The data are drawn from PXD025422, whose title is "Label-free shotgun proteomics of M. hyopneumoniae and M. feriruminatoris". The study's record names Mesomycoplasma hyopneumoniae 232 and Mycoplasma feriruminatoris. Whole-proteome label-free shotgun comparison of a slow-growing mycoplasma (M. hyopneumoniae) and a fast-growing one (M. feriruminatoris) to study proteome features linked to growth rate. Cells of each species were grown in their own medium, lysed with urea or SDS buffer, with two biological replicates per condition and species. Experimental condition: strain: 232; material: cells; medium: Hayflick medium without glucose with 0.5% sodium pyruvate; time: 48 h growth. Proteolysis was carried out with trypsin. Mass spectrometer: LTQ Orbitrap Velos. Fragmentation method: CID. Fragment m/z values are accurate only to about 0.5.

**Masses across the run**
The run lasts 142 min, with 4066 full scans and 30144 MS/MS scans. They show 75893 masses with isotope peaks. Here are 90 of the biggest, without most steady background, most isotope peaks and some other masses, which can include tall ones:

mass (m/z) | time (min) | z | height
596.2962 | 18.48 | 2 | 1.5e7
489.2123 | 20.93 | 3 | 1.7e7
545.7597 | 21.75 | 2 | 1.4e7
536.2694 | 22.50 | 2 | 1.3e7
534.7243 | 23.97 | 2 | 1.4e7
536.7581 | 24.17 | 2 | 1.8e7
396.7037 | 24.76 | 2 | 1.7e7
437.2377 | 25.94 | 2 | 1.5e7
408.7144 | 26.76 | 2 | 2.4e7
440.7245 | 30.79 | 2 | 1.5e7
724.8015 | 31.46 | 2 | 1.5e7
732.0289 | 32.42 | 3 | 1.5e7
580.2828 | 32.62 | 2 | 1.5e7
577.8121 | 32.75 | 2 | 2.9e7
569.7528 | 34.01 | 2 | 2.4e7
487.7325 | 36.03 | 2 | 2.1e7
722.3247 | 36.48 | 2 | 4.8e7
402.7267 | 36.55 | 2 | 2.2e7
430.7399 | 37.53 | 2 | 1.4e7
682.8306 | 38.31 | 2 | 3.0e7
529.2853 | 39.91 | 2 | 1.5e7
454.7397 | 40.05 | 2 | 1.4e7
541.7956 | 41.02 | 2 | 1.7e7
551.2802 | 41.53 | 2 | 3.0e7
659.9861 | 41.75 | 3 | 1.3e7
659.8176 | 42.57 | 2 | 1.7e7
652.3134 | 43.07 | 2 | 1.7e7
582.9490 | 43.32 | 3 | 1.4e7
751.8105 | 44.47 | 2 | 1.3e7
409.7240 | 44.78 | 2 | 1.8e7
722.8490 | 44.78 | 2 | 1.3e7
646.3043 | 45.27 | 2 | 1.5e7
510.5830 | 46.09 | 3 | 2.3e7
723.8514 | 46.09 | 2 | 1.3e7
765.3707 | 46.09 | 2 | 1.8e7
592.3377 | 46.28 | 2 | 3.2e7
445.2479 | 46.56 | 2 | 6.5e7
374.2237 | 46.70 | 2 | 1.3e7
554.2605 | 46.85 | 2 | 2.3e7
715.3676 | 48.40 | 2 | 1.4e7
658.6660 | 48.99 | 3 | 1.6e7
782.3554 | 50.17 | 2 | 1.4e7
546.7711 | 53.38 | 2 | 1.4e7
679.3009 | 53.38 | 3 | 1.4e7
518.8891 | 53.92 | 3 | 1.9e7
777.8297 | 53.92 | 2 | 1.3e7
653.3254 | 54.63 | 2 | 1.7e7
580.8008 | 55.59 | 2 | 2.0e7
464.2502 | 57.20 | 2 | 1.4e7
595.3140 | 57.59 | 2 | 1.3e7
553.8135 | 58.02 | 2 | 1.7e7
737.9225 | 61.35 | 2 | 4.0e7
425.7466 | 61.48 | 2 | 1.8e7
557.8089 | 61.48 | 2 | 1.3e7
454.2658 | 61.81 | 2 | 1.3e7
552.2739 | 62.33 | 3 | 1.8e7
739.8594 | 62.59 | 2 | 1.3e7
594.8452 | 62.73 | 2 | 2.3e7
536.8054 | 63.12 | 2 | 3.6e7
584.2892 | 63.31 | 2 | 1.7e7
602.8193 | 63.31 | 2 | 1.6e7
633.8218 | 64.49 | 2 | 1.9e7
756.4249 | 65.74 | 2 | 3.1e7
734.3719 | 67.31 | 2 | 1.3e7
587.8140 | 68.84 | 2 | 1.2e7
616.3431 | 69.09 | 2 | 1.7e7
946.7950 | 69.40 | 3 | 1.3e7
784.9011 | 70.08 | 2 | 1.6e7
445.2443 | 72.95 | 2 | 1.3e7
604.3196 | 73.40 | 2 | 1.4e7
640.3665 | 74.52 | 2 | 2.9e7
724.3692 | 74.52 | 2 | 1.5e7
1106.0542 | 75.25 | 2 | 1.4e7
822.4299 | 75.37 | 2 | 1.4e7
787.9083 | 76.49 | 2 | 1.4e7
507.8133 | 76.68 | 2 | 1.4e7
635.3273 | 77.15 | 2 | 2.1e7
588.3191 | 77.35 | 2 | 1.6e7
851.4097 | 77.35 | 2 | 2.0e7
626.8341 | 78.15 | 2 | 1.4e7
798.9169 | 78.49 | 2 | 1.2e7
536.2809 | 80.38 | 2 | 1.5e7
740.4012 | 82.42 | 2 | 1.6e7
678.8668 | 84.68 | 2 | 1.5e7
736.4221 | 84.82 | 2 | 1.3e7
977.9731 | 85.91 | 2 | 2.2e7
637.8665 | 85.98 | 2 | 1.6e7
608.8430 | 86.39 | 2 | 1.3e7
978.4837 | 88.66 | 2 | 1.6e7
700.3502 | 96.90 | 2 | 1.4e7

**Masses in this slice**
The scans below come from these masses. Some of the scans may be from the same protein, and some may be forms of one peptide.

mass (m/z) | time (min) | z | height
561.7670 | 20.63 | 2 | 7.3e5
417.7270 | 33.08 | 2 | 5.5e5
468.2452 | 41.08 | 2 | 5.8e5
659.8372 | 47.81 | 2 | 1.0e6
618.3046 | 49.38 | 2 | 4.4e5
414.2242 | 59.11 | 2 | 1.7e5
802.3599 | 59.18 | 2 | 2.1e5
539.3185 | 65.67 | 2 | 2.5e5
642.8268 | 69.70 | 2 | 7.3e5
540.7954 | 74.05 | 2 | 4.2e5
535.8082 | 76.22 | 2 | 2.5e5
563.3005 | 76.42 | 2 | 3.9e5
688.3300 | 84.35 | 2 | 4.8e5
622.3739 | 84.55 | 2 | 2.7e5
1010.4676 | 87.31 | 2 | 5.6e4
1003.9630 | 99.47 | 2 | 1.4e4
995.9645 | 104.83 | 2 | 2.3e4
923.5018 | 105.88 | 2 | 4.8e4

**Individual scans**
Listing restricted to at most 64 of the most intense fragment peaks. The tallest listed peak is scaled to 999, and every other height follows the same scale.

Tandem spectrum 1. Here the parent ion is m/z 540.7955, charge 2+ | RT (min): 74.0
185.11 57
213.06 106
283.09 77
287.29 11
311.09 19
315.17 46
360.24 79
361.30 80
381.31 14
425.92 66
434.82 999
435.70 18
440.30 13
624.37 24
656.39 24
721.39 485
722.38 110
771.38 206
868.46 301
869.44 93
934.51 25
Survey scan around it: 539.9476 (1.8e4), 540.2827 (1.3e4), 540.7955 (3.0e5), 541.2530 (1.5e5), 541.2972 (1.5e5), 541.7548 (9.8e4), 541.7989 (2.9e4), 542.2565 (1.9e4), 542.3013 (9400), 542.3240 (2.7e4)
Explained peaks: {"a2": 185.11, "b2": 213.06, "b3": 360.24, "y6²⁺": 361.30, "y7-H2O²⁺": 425.92, "y7²⁺": 434.82, "y5": 624.37, "y6": 721.39, "y6 isotope": 722.38, "y7": 868.46, "y7 isotope": 869.44}
Likeliest peptide: LVFPTNFSR
Match probability: 85%
Protein: Membrane insertase YidC/Oxa/ALB C-terminal domain-containing protein (mhp697, Q5ZZL1, Mesomycoplasma hyopneumoniae)

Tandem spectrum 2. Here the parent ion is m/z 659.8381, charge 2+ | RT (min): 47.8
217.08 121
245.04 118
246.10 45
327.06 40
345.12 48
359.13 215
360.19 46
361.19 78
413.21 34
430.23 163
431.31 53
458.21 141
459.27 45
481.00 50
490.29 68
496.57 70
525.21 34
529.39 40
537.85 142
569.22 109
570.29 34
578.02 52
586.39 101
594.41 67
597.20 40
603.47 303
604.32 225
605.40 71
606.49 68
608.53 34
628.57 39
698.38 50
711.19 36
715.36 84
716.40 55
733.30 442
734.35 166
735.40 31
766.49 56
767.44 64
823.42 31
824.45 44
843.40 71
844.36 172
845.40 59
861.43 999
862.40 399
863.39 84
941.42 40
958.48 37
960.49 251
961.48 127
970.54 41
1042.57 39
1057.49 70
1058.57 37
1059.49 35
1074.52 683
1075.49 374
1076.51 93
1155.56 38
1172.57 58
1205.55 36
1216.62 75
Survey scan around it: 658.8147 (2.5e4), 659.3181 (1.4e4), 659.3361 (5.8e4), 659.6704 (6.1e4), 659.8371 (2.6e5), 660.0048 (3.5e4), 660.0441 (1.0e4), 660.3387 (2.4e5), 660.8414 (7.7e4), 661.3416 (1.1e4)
Explained peaks: {"a2": 217.08, "b2": 245.04, "b3": 359.13, "b3 isotope": 360.19, "y3": 361.19, "a4": 430.23, "b4": 458.21, "b4 isotope": 459.27, "y4": 490.29, "y9²⁺": 537.85, "b5-NH3": 569.22, "b5-NH3 isotope": 570.29, "b5 or y5-H2O": 586.39, "y10²⁺": 603.47, "y5": 604.32, "y5 isotope": 605.40, "b6-NH3": 698.38, "b6": 715.36, "y6": 733.30, "y6 isotope": 734.35, "y7-H2O": 843.40, "y7-NH3": 844.36, "y7-NH3 isotope": 845.40, "y7": 861.43, "y7 isotope": 862.40, "b8-NH3": 941.42, "b8": 958.48, "y8": 960.49, "y8 isotope": 961.48, "y9-NH3": 1057.49, "y9-NH3 isotope": 1058.57, "b9": 1059.49, "y9": 1074.52, "y9 isotope": 1075.49, "b10-NH3": 1155.56, "b10": 1172.57, "y10": 1205.55}
Likeliest peptide: IMNVQENETLK
Match probability: 99%
Protein: Membrane insertase YidC/Oxa/ALB C-terminal domain-containing protein (mhp697, Q5ZZL1, Mesomycoplasma hyopneumoniae)

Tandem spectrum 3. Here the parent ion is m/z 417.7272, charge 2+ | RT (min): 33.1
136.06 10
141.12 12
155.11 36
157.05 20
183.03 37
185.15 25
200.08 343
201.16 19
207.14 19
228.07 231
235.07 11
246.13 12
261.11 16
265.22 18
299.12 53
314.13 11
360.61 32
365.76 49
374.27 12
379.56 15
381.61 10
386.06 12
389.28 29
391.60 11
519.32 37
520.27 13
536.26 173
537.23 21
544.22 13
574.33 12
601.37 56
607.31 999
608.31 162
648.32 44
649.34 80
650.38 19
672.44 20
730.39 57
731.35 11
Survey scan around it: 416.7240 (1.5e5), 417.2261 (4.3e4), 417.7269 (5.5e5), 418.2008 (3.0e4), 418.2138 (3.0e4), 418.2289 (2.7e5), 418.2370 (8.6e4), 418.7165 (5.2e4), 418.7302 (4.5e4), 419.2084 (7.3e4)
Explained peaks: {"a2": 200.08, "b2": 228.07, "b3": 299.12, "y6²⁺": 360.61, "y3": 389.28, "y4-NH3": 519.32, "y4-NH3 isotope": 520.27, "y4": 536.26, "y4 isotope": 537.23, "y5": 607.31, "y5 isotope": 608.31}
Likeliest peptide: NIAFQNK
Match probability: 90%
Protein: Membrane insertase YidC/Oxa/ALB C-terminal domain-containing protein (mhp697, Q5ZZL1, Mesomycoplasma hyopneumoniae)

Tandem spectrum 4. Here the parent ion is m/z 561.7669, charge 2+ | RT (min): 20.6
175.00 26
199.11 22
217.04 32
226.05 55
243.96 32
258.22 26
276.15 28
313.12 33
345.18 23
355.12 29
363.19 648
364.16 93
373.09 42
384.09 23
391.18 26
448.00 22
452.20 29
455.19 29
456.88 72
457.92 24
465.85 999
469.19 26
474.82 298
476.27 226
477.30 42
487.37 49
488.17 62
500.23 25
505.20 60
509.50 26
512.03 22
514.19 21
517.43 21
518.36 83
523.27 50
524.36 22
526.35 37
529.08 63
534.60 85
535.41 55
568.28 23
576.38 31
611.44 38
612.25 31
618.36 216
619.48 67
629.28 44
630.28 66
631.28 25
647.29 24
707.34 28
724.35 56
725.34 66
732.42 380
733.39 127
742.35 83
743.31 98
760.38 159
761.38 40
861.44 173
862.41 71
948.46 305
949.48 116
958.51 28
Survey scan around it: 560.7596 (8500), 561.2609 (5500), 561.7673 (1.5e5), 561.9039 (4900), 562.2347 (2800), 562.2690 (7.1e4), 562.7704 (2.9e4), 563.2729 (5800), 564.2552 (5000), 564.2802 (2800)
Explained peaks: {"b2": 175.00, "y2-H2O": 258.22, "y2": 276.15, "y3-H2O": 345.18, "y3": 363.19, "y3 isotope": 364.16, "b4-H2O": 373.09, "b4": 391.18, "y9-H2O²⁺": 465.85, "y9²⁺": 474.82, "y4": 476.27, "b5-NH3": 488.17, "b5": 505.20, "y10²⁺": 518.36, "b6": 576.38, "y6": 618.36, "y6 isotope": 619.48, "b7-H2O": 629.28, "b7-NH3": 630.28, "b7-NH3 isotope": 631.28, "b7": 647.29, "y7": 732.42, "y7 isotope": 733.39, "b8-H2O": 742.35, "b8-NH3": 743.31, "b8": 760.38, "b8 isotope": 761.38, "y8": 861.44, "y8 isotope": 862.41, "y9": 948.46, "y9 isotope": 949.48, "b10-H2O": 958.51}
Likeliest peptide: SSSENAAISEK
Match probability: 99%
Protein: Membrane insertase YidC/Oxa/ALB C-terminal domain-containing protein (mhp697, Q5ZZL1, Mesomycoplasma hyopneumoniae)

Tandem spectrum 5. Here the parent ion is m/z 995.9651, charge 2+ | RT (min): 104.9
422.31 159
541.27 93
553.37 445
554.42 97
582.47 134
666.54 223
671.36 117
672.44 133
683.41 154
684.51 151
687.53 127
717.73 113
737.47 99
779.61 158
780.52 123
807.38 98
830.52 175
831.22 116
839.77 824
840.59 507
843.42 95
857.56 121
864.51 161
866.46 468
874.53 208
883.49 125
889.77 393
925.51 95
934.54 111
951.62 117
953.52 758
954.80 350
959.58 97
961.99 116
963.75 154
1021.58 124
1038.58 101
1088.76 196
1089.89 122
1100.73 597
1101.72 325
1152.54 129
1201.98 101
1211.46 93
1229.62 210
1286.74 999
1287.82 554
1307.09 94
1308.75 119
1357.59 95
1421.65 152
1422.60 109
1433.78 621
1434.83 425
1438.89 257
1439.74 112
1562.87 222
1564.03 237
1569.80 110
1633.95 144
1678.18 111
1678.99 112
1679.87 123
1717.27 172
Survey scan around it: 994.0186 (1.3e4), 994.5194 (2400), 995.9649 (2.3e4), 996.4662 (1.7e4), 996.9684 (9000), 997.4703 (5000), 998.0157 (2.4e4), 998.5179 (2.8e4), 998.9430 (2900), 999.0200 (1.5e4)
Explained peaks: {"y3": 422.31, "b5-NH3": 541.27, "y4": 553.37, "y4 isotope": 554.42, "y5": 666.54, "b6-H2O": 687.53, "y12²⁺": 717.73, "y6": 779.61, "y7": 866.46, "y15²⁺ or b8-NH3": 874.53, "y8": 953.52, "b9-NH3": 1021.58, "b9": 1038.58, "y9": 1100.73, "y9 isotope": 1101.72, "y10": 1229.62, "y11": 1286.74, "y11 isotope": 1287.82, "b12-NH3": 1308.75, "b13-NH3": 1421.65, "b13-NH3 isotope": 1422.60, "y12": 1433.78, "y12 isotope": 1434.83, "b13": 1438.89, "b13 isotope": 1439.74, "y13": 1562.87, "y13 isotope": 1564.03, "b14": 1569.80, "y14": 1633.95}
Likeliest peptide: NENAEFGEFSSLIMFQK
Match probability: 99%
Protein: Membrane insertase YidC/Oxa/ALB C-terminal domain-containing protein (mhp697, Q5ZZL1, Mesomycoplasma hyopneumoniae)

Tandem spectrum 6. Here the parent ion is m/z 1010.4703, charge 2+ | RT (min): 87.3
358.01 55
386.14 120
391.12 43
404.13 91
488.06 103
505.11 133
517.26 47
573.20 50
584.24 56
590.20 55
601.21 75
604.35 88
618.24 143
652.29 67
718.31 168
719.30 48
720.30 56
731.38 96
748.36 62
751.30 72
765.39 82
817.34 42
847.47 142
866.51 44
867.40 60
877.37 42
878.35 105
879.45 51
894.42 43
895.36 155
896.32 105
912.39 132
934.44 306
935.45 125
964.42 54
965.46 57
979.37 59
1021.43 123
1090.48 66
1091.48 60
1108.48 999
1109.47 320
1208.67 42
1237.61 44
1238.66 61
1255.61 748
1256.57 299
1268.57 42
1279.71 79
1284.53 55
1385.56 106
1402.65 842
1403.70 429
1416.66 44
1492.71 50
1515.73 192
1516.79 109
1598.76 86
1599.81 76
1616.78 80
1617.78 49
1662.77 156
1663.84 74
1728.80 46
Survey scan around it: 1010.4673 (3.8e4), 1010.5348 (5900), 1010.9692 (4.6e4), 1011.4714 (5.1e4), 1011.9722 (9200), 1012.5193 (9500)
Explained peaks: {"b3": 358.01, "y3-H2O": 386.14, "y3": 404.13, "b4-NH3": 488.06, "b4": 505.11, "y4": 517.26, "a5": 590.20, "b5-NH3": 601.21, "y5": 604.35, "b5": 618.24, "y6": 718.31, "y6 isotope": 719.30, "b6-NH3": 748.36, "b6": 765.39, "y7": 847.47, "b7-H2O": 894.42, "b7-NH3": 895.36, "b7-NH3 isotope": 896.32, "b7": 912.39, "y8": 934.44, "y8 isotope": 935.45, "y9": 1021.43, "y10-H2O": 1090.48, "y10": 1108.48, "y10 isotope": 1109.47, "y11-H2O": 1237.61, "y11-NH3": 1238.66, "y11": 1255.61, "y11 isotope": 1256.57, "b11-H2O": 1284.53, "y12-NH3": 1385.56, "y12": 1402.65, "y12 isotope": 1403.70, "b12": 1416.66, "y13": 1515.73, "y13 isotope": 1516.79, "b14-H2O": 1598.76, "b14": 1616.78, "b14 isotope": 1617.78, "y14": 1662.77, "y14 isotope": 1663.84, "b15-NH3": 1728.80}
Likeliest peptide: NNEFIFFSSSENSIEQK
Match probability: 99%
Protein: Membrane insertase YidC/Oxa/ALB C-terminal domain-containing protein (mhp697, Q5ZZL1, Mesomycoplasma hyopneumoniae)

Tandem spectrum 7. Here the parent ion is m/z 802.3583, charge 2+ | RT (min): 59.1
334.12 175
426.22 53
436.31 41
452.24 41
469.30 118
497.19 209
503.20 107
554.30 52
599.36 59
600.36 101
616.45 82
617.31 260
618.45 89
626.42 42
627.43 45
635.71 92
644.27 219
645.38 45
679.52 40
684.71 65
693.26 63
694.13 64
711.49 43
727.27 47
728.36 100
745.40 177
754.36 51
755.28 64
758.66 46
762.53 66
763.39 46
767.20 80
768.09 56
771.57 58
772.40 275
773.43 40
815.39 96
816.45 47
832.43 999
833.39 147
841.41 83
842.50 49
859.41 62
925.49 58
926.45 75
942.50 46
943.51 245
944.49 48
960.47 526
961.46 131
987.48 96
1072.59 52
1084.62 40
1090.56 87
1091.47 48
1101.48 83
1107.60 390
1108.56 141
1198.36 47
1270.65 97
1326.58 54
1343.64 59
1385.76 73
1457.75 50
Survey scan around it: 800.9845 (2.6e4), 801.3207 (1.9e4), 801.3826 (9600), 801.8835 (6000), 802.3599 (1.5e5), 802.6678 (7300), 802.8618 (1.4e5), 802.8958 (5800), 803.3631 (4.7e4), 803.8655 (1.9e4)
Explained peaks: {"b3": 334.12, "a4": 469.30, "b4": 497.19, "y4": 503.20, "y9²⁺": 554.30, "y5-H2O": 599.36, "y5-NH3": 600.36, "y5": 617.31, "y5 isotope": 618.45, "b5-H2O": 626.42, "y10²⁺": 635.71, "b5": 644.27, "b5 isotope": 645.38, "y11²⁺": 693.26, "y6-NH3": 728.36, "y6": 745.40, "b6-H2O": 754.36, "b6-NH3": 755.28, "y12²⁺": 767.20, "b6": 772.40, "b6 isotope": 773.43, "y7-NH3": 815.39, "y7-NH3 isotope": 816.45, "y7": 832.43, "y7 isotope": 833.39, "b7-H2O": 841.41, "b7": 859.41, "y8-H2O": 942.50, "y8-NH3": 943.51, "y8-NH3 isotope": 944.49, "y8": 960.47, "y8 isotope": 961.46, "b8": 987.48, "y9-NH3": 1090.56, "y9-NH3 isotope": 1091.47, "b9": 1101.48, "y9": 1107.60, "y9 isotope": 1108.56, "y10": 1270.65, "b11-NH3": 1326.58, "b11": 1343.64, "y11": 1385.76, "b12": 1457.75}
Likeliest peptide: AFDYFQSQNNQNK
Match probability: 99%
Protein: Membrane insertase YidC/Oxa/ALB C-terminal domain-containing protein (mhp697, Q5ZZL1, Mesomycoplasma hyopneumoniae)

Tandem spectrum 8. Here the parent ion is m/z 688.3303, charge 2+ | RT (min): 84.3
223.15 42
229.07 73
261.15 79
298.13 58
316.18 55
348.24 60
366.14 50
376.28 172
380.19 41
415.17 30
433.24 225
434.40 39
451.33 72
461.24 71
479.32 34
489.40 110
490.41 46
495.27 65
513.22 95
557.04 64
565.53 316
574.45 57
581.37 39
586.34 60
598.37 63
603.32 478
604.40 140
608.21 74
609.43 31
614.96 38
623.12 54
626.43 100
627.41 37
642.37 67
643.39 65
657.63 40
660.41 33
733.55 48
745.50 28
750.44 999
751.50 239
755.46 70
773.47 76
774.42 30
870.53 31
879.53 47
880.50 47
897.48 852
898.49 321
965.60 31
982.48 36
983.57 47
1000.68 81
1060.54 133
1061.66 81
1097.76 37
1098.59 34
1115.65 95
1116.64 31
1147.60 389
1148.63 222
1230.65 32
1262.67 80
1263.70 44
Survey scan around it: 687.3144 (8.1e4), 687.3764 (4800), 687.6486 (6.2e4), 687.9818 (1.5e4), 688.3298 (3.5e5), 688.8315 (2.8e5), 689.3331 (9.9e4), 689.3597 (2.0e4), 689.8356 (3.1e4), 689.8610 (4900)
Explained peaks: {"b2": 229.07, "y2": 261.15, "b3-H2O": 298.13, "b3": 316.18, "y3": 376.28, "a4": 451.33, "b4-H2O": 461.24, "b4": 479.32, "y4": 489.40, "y4 isotope": 490.41, "y9-H2O²⁺": 565.53, "y9²⁺": 574.45, "y5-NH3": 586.34, "a5": 598.37, "y5": 603.32, "y5 isotope": 604.40, "b5": 626.43, "b5 isotope": 627.41, "y6": 750.44, "y6 isotope": 751.50, "b6-H2O": 755.46, "b6": 773.47, "b6 isotope": 774.42, "b7-NH3": 870.53, "y7-H2O": 879.53, "y7-NH3": 880.50, "y7": 897.48, "y7 isotope": 898.49, "b8-H2O": 982.48, "b8-NH3": 983.57, "b8": 1000.68, "y8": 1060.54, "y8 isotope": 1061.66, "b9": 1115.65, "b9 isotope": 1116.64, "y9": 1147.60, "y9 isotope": 1148.63, "y10": 1262.67, "y10 isotope": 1263.70}
Likeliest peptide: IDSYFFNLDNK
Match probability: 99%
Protein: Membrane insertase YidC/Oxa/ALB C-terminal domain-containing protein (mhp697, Q5ZZL1, Mesomycoplasma hyopneumoniae)

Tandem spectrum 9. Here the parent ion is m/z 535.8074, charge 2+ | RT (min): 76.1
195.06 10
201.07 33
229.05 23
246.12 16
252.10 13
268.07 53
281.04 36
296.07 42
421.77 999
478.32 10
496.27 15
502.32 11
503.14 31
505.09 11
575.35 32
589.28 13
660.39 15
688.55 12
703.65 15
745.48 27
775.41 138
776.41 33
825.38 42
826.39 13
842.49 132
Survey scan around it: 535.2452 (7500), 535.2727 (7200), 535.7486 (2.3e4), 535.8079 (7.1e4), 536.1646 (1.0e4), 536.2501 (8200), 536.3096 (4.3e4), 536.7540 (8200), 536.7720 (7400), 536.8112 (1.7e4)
Explained peaks: {"a2": 201.07, "b2": 229.05, "y8²⁺": 421.77, "b5": 496.27, "y5": 575.35, "y7": 745.48, "y8-NH3": 825.38, "y8-NH3 isotope": 826.39, "y8": 842.49}
Likeliest peptide: DLPGIDIVTK
Match probability: 99%
Protein: Membrane insertase YidC/Oxa/ALB C-terminal domain-containing protein (mhp697, Q5ZZL1, Mesomycoplasma hyopneumoniae)

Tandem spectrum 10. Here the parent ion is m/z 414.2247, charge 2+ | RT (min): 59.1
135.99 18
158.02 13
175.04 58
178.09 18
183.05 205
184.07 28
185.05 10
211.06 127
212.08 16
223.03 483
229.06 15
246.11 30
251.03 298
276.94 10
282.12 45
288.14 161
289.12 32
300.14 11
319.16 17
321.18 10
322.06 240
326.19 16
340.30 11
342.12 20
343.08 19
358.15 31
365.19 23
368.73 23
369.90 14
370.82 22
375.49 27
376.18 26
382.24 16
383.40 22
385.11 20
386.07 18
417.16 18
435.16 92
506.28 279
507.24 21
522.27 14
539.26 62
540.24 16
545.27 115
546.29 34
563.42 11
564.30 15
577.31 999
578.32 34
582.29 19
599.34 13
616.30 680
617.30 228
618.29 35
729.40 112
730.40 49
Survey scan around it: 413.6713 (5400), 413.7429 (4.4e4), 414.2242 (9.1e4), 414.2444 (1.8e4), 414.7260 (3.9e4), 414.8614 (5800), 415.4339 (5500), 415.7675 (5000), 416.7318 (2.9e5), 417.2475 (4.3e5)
Explained peaks: {"y1": 175.04, "a2": 223.03, "y2": 246.11, "b2": 251.03, "b3": 322.06, "y6²⁺": 370.82, "y3-NH3": 376.18, "b4": 435.16, "y4": 506.28, "y4 isotope": 507.24, "y5": 577.31, "y5 isotope": 578.32}
Likeliest peptide: SYAIFAR
Match probability: 90%
Protein: Membrane insertase YidC/Oxa/ALB C-terminal domain-containing protein (mhp697, Q5ZZL1, Mesomycoplasma hyopneumoniae)

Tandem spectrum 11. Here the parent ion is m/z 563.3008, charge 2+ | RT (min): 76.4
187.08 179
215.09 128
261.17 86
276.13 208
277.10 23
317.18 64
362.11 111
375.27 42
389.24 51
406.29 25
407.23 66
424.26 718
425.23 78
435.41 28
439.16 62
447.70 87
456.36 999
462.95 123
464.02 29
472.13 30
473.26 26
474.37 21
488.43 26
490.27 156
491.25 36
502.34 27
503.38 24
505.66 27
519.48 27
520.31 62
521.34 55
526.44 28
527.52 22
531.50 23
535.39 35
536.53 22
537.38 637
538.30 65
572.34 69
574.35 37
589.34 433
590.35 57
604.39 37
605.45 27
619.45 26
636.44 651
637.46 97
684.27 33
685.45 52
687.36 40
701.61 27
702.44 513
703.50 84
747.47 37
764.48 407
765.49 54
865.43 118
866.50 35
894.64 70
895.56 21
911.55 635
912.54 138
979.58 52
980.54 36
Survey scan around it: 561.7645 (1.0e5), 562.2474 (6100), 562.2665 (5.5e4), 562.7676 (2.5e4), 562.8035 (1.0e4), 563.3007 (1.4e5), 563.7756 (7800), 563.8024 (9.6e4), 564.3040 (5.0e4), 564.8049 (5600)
Explained peaks: {"a2": 187.08, "b2": 215.09, "y2": 261.17, "b3": 362.11, "y3-H2O": 406.29, "y3-NH3": 407.23, "y3": 424.26, "y3 isotope": 425.23, "y7²⁺": 456.36, "b4": 490.27, "b4 isotope": 491.25, "y4-NH3": 520.31, "y4": 537.38, "y4 isotope": 538.30, "b5-NH3": 572.34, "b5": 589.34, "b5 isotope": 590.35, "y5-NH3": 619.45, "y5": 636.44, "y5 isotope": 637.46, "b6-NH3": 685.45, "b6": 702.44, "b6 isotope": 703.50, "y6-NH3": 747.47, "y6": 764.48, "y6 isotope": 765.49, "b7": 865.43, "b7 isotope": 866.50, "y7": 911.55, "y7 isotope": 912.54, "b8": 979.58, "b8 isotope": 980.54}
Likeliest peptide: DVFQVIYNK
Match probability: 99%
Protein: Membrane insertase YidC/Oxa/ALB C-terminal domain-containing protein (mhp697, Q5ZZL1, Mesomycoplasma hyopneumoniae)

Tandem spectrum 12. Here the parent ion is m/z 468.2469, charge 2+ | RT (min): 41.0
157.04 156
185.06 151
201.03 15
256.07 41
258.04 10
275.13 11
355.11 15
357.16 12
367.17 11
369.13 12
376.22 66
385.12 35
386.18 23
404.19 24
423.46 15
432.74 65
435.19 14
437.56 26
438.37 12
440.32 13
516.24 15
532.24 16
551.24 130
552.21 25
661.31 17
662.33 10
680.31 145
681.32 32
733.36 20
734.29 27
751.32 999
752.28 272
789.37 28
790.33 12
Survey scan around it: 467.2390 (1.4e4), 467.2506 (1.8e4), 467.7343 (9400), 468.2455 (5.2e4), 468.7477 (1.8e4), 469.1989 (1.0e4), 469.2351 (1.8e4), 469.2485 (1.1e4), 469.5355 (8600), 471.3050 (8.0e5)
Explained peaks: {"a2": 157.04, "b2": 185.06, "b3": 256.07, "y2": 275.13, "y6²⁺": 376.22, "b4": 385.12, "y3": 404.19, "y7²⁺": 432.74, "b5": 532.24, "y4": 551.24, "y4 isotope": 552.21, "b6": 661.31, "y5": 680.31, "y5 isotope": 681.32, "y6-NH3": 734.29, "y6": 751.32, "y6 isotope": 752.28, "b7": 789.37, "b7 isotope": 790.33}
Likeliest peptide: AIAEFEQK
Match probability: 99%
Protein: Membrane insertase YidC/Oxa/ALB C-terminal domain-containing protein (mhp697, Q5ZZL1, Mesomycoplasma hyopneumoniae)

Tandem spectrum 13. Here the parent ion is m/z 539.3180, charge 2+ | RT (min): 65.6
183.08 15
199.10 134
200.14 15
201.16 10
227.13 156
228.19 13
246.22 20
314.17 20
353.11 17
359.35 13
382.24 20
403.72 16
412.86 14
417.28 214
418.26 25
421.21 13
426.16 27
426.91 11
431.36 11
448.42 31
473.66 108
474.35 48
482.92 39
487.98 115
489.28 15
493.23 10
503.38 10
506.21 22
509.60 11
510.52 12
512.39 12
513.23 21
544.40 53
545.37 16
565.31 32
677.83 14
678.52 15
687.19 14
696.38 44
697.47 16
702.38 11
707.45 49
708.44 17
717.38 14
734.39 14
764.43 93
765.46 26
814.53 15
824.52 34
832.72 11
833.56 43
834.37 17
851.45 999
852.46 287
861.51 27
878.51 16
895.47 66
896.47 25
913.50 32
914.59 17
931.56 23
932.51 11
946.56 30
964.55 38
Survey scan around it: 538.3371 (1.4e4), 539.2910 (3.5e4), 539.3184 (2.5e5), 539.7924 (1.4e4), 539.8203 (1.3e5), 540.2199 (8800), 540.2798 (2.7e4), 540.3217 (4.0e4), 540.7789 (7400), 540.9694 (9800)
Explained peaks: {"a2": 199.10, "b2": 227.13, "y8-H2O²⁺": 417.28, "y8²⁺": 426.16, "y9²⁺": 482.92, "a5": 506.21, "y5": 544.40, "y5 isotope": 545.37, "y6": 707.45, "y6 isotope": 708.44, "y7": 764.43, "y7 isotope": 765.46, "y8-H2O": 833.56, "y8-H2O isotope": 834.37, "y8": 851.45, "y8 isotope": 852.46, "b9-H2O": 913.50, "b9": 931.56, "b9 isotope": 932.51, "y9-H2O": 946.56, "y9": 964.55}
Likeliest peptide: ILSGYANLVK
Match probability: 99%
Protein: Membrane insertase YidC/Oxa/ALB C-terminal domain-containing protein (mhp697, Q5ZZL1, Mesomycoplasma hyopneumoniae)

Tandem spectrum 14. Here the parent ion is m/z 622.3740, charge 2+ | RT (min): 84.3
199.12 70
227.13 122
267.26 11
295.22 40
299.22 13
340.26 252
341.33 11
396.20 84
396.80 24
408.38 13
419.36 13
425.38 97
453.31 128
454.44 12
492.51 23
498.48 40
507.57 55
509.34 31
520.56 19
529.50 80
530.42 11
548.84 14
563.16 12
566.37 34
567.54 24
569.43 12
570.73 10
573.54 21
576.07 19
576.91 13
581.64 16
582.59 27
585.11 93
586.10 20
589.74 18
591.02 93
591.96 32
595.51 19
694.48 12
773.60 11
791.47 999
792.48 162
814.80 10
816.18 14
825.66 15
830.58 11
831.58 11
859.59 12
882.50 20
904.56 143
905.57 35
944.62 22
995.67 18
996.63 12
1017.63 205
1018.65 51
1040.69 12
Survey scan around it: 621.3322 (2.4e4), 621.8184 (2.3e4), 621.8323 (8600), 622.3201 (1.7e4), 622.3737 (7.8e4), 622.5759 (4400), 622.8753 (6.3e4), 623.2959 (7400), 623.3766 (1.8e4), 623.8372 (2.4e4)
Explained peaks: {"a2": 199.12, "b2": 227.13, "b3": 340.26, "y7²⁺": 396.20, "a4": 425.38, "b4": 453.31, "b4 isotope": 454.44, "y9²⁺": 509.34, "y5": 566.37, "y7": 791.47, "y7 isotope": 792.48, "y8": 904.56, "y8 isotope": 905.57, "y9": 1017.63, "y9 isotope": 1018.65}
Likeliest peptide: LILLPQFSQGK
Match probability: 99%
Protein: Membrane insertase YidC/Oxa/ALB C-terminal domain-containing protein (mhp697, Q5ZZL1, Mesomycoplasma hyopneumoniae)

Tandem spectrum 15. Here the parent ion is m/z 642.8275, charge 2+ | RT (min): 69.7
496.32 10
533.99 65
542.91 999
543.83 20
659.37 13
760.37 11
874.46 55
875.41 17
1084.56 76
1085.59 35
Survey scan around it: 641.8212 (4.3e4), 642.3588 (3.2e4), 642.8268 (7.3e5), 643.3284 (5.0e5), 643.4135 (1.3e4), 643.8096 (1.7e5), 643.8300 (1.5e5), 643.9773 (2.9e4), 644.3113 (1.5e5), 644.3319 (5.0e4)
Explained peaks: {"y4": 496.32, "y9-H2O²⁺": 533.99, "y9²⁺": 542.91, "y5": 659.37, "y6": 760.37, "y7": 874.46, "y7 isotope": 875.41, "y9": 1084.56, "y9 isotope": 1085.59}
Likeliest peptide: SLPINTYSFDK
Match probability: 98%
Protein: Membrane insertase YidC/Oxa/ALB C-terminal domain-containing protein (mhp697, Q5ZZL1, Mesomycoplasma hyopneumoniae)

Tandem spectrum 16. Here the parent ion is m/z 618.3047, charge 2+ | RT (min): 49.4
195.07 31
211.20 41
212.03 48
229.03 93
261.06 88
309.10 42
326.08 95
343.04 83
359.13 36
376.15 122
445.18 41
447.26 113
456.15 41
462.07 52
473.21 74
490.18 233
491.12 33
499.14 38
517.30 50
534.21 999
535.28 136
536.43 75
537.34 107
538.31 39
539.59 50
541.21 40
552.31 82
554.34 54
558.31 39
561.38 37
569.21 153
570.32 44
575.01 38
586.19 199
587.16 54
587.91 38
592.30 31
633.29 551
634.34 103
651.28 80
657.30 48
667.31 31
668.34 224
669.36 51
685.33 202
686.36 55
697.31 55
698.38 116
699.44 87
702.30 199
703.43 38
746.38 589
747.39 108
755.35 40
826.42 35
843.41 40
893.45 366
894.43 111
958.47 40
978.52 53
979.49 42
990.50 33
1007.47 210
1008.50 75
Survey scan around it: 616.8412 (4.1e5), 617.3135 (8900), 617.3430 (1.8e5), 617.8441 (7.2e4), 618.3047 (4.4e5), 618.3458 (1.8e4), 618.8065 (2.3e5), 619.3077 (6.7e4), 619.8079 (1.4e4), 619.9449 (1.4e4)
Explained peaks: {"b2-H2O": 211.20, "b2-NH3": 212.03, "b2": 229.03, "y2": 261.06, "b3-NH3": 326.08, "b3": 343.04, "y3-NH3": 359.13, "y3": 376.15, "y4": 447.26, "b4-NH3": 473.21, "b4": 490.18, "b4 isotope": 491.12, "y5": 534.21, "y5 isotope": 535.28, "y10-H2O²⁺": 552.31, "y10²⁺": 561.38, "b5-NH3": 586.19, "b5-NH3 isotope": 587.16, "y6": 633.29, "y6 isotope": 634.34, "b6-NH3": 685.33, "b6-NH3 isotope": 686.36, "b6": 702.30, "b6 isotope": 703.43, "y7": 746.38, "y7 isotope": 747.39, "b8-NH3": 843.41, "y8": 893.45, "y8 isotope": 894.43, "b9-NH3": 958.47, "y9-NH3": 990.50, "y9": 1007.47, "y9 isotope": 1008.50}
Likeliest peptide: NNNFLVSADNK
Match probability: 99%
Protein: Membrane insertase YidC/Oxa/ALB C-terminal domain-containing protein (mhp697, Q5ZZL1, Mesomycoplasma hyopneumoniae)

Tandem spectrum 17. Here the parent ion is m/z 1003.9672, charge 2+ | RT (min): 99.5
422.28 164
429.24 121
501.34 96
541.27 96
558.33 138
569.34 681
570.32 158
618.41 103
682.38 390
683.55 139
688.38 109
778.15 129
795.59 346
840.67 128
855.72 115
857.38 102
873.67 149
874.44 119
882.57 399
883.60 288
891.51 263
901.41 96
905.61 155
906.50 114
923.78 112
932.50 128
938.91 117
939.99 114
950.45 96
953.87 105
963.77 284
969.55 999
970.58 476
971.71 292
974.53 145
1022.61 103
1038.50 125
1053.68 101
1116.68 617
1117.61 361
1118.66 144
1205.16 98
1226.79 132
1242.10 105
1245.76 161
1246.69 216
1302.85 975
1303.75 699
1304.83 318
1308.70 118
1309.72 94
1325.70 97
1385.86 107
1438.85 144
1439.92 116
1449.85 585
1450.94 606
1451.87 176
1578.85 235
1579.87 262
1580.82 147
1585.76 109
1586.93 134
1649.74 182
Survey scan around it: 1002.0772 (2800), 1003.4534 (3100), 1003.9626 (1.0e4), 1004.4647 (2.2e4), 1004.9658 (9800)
Against scan 5, the neutral mass is about 16.00 Da heavier. Recurring here: scan 5's b9, b13 and y3. Moved by the same mass: scan 5's b14 to 1585.76, y4 to 569.34, y5 to 682.38, y6 to 795.59, y7 to 882.57.
Explained peaks: {"y3": 422.28, "b4": 429.24, "b5-NH3": 541.27, "b5": 558.33, "y4": 569.34, "y4 isotope": 570.32, "y5": 682.38, "y5 isotope": 683.55, "b6-NH3": 688.38, "y6": 795.59, "y7": 882.57, "y7 isotope": 883.60, "b8": 891.51, "y8": 969.55, "y8 isotope": 970.58, "b9": 1038.50, "y9": 1116.68, "y9 isotope": 1117.61, "y10": 1245.76, "y11": 1302.85, "y11 isotope": 1303.75, "b12-NH3": 1308.70, "b12-NH3 isotope": 1309.72, "b12": 1325.70, "b13": 1438.85, "b13 isotope": 1439.92, "y12": 1449.85, "y12 isotope": 1450.94, "y13": 1578.85, "y13 isotope": 1579.87, "b14": 1585.76, "b14 isotope": 1586.93, "y14": 1649.74}
Likeliest peptide: NENAEFGEFSSLIM[+15.9949]FQK
Match probability: 90%
Protein: Membrane insertase YidC/Oxa/ALB C-terminal domain-containing protein (mhp697, Q5ZZL1, Mesomycoplasma hyopneumoniae)

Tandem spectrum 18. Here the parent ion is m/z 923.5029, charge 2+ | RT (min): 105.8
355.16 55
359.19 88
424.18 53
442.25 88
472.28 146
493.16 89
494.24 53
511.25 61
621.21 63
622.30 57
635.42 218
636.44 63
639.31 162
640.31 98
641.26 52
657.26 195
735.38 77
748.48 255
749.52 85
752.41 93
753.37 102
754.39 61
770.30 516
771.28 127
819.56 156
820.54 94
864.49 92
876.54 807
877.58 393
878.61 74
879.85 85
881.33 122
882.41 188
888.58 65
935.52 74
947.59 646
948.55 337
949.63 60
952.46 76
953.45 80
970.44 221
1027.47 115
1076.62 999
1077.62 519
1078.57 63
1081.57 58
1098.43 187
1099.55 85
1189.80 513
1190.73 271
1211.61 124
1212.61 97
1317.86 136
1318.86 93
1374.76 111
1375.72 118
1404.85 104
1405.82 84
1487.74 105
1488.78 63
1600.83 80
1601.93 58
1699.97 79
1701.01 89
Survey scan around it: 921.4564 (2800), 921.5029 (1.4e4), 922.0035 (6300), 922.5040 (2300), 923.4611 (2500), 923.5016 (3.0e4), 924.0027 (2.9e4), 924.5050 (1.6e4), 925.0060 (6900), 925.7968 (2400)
Explained peaks: no assignments
Likeliest peptide: unassigned

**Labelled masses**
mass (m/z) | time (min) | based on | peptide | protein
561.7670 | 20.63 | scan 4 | SSSENAAISEK | mhp697
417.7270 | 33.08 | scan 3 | NIAFQNK | mhp697
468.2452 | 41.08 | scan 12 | AIAEFEQK | mhp697
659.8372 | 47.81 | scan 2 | IMNVQENETLK | mhp697
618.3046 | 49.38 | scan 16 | NNNFLVSADNK | mhp697
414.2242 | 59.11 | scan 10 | SYAIFAR | mhp697
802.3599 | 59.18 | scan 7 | AFDYFQSQNNQNK | mhp697
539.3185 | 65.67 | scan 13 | ILSGYANLVK | mhp697
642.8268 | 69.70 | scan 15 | SLPINTYSFDK | mhp697
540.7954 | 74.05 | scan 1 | LVFPTNFSR | mhp697
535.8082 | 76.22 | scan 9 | DLPGIDIVTK | mhp697
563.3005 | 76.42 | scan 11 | DVFQVIYNK | mhp697
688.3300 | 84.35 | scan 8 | IDSYFFNLDNK | mhp697
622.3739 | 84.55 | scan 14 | LILLPQFSQGK | mhp697
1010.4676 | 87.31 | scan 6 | NNEFIFFSSSENSIEQK | mhp697
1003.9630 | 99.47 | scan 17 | NENAEFGEFSSLIM[+15.9949]FQK | mhp697
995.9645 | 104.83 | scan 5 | NENAEFGEFSSLIMFQK | mhp697
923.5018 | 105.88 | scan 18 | unknown | -

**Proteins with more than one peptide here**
- Scans 1, 2, 3, 4, 5, 6, 7, 8, 9, 10, 11, 12, 13, 14, 15, 16 and 17: 16 peptides of Membrane insertase YidC/Oxa/ALB C-terminal domain-containing protein (mhp697, Q5ZZL1, Mesomycoplasma hyopneumoniae). These scans cover residues 10-22, 89-109, 126-142, 155-171, 202-234, 241-267, 271-278, 290-299, 301-309, 329-335 and 534-544 of its 609 residues.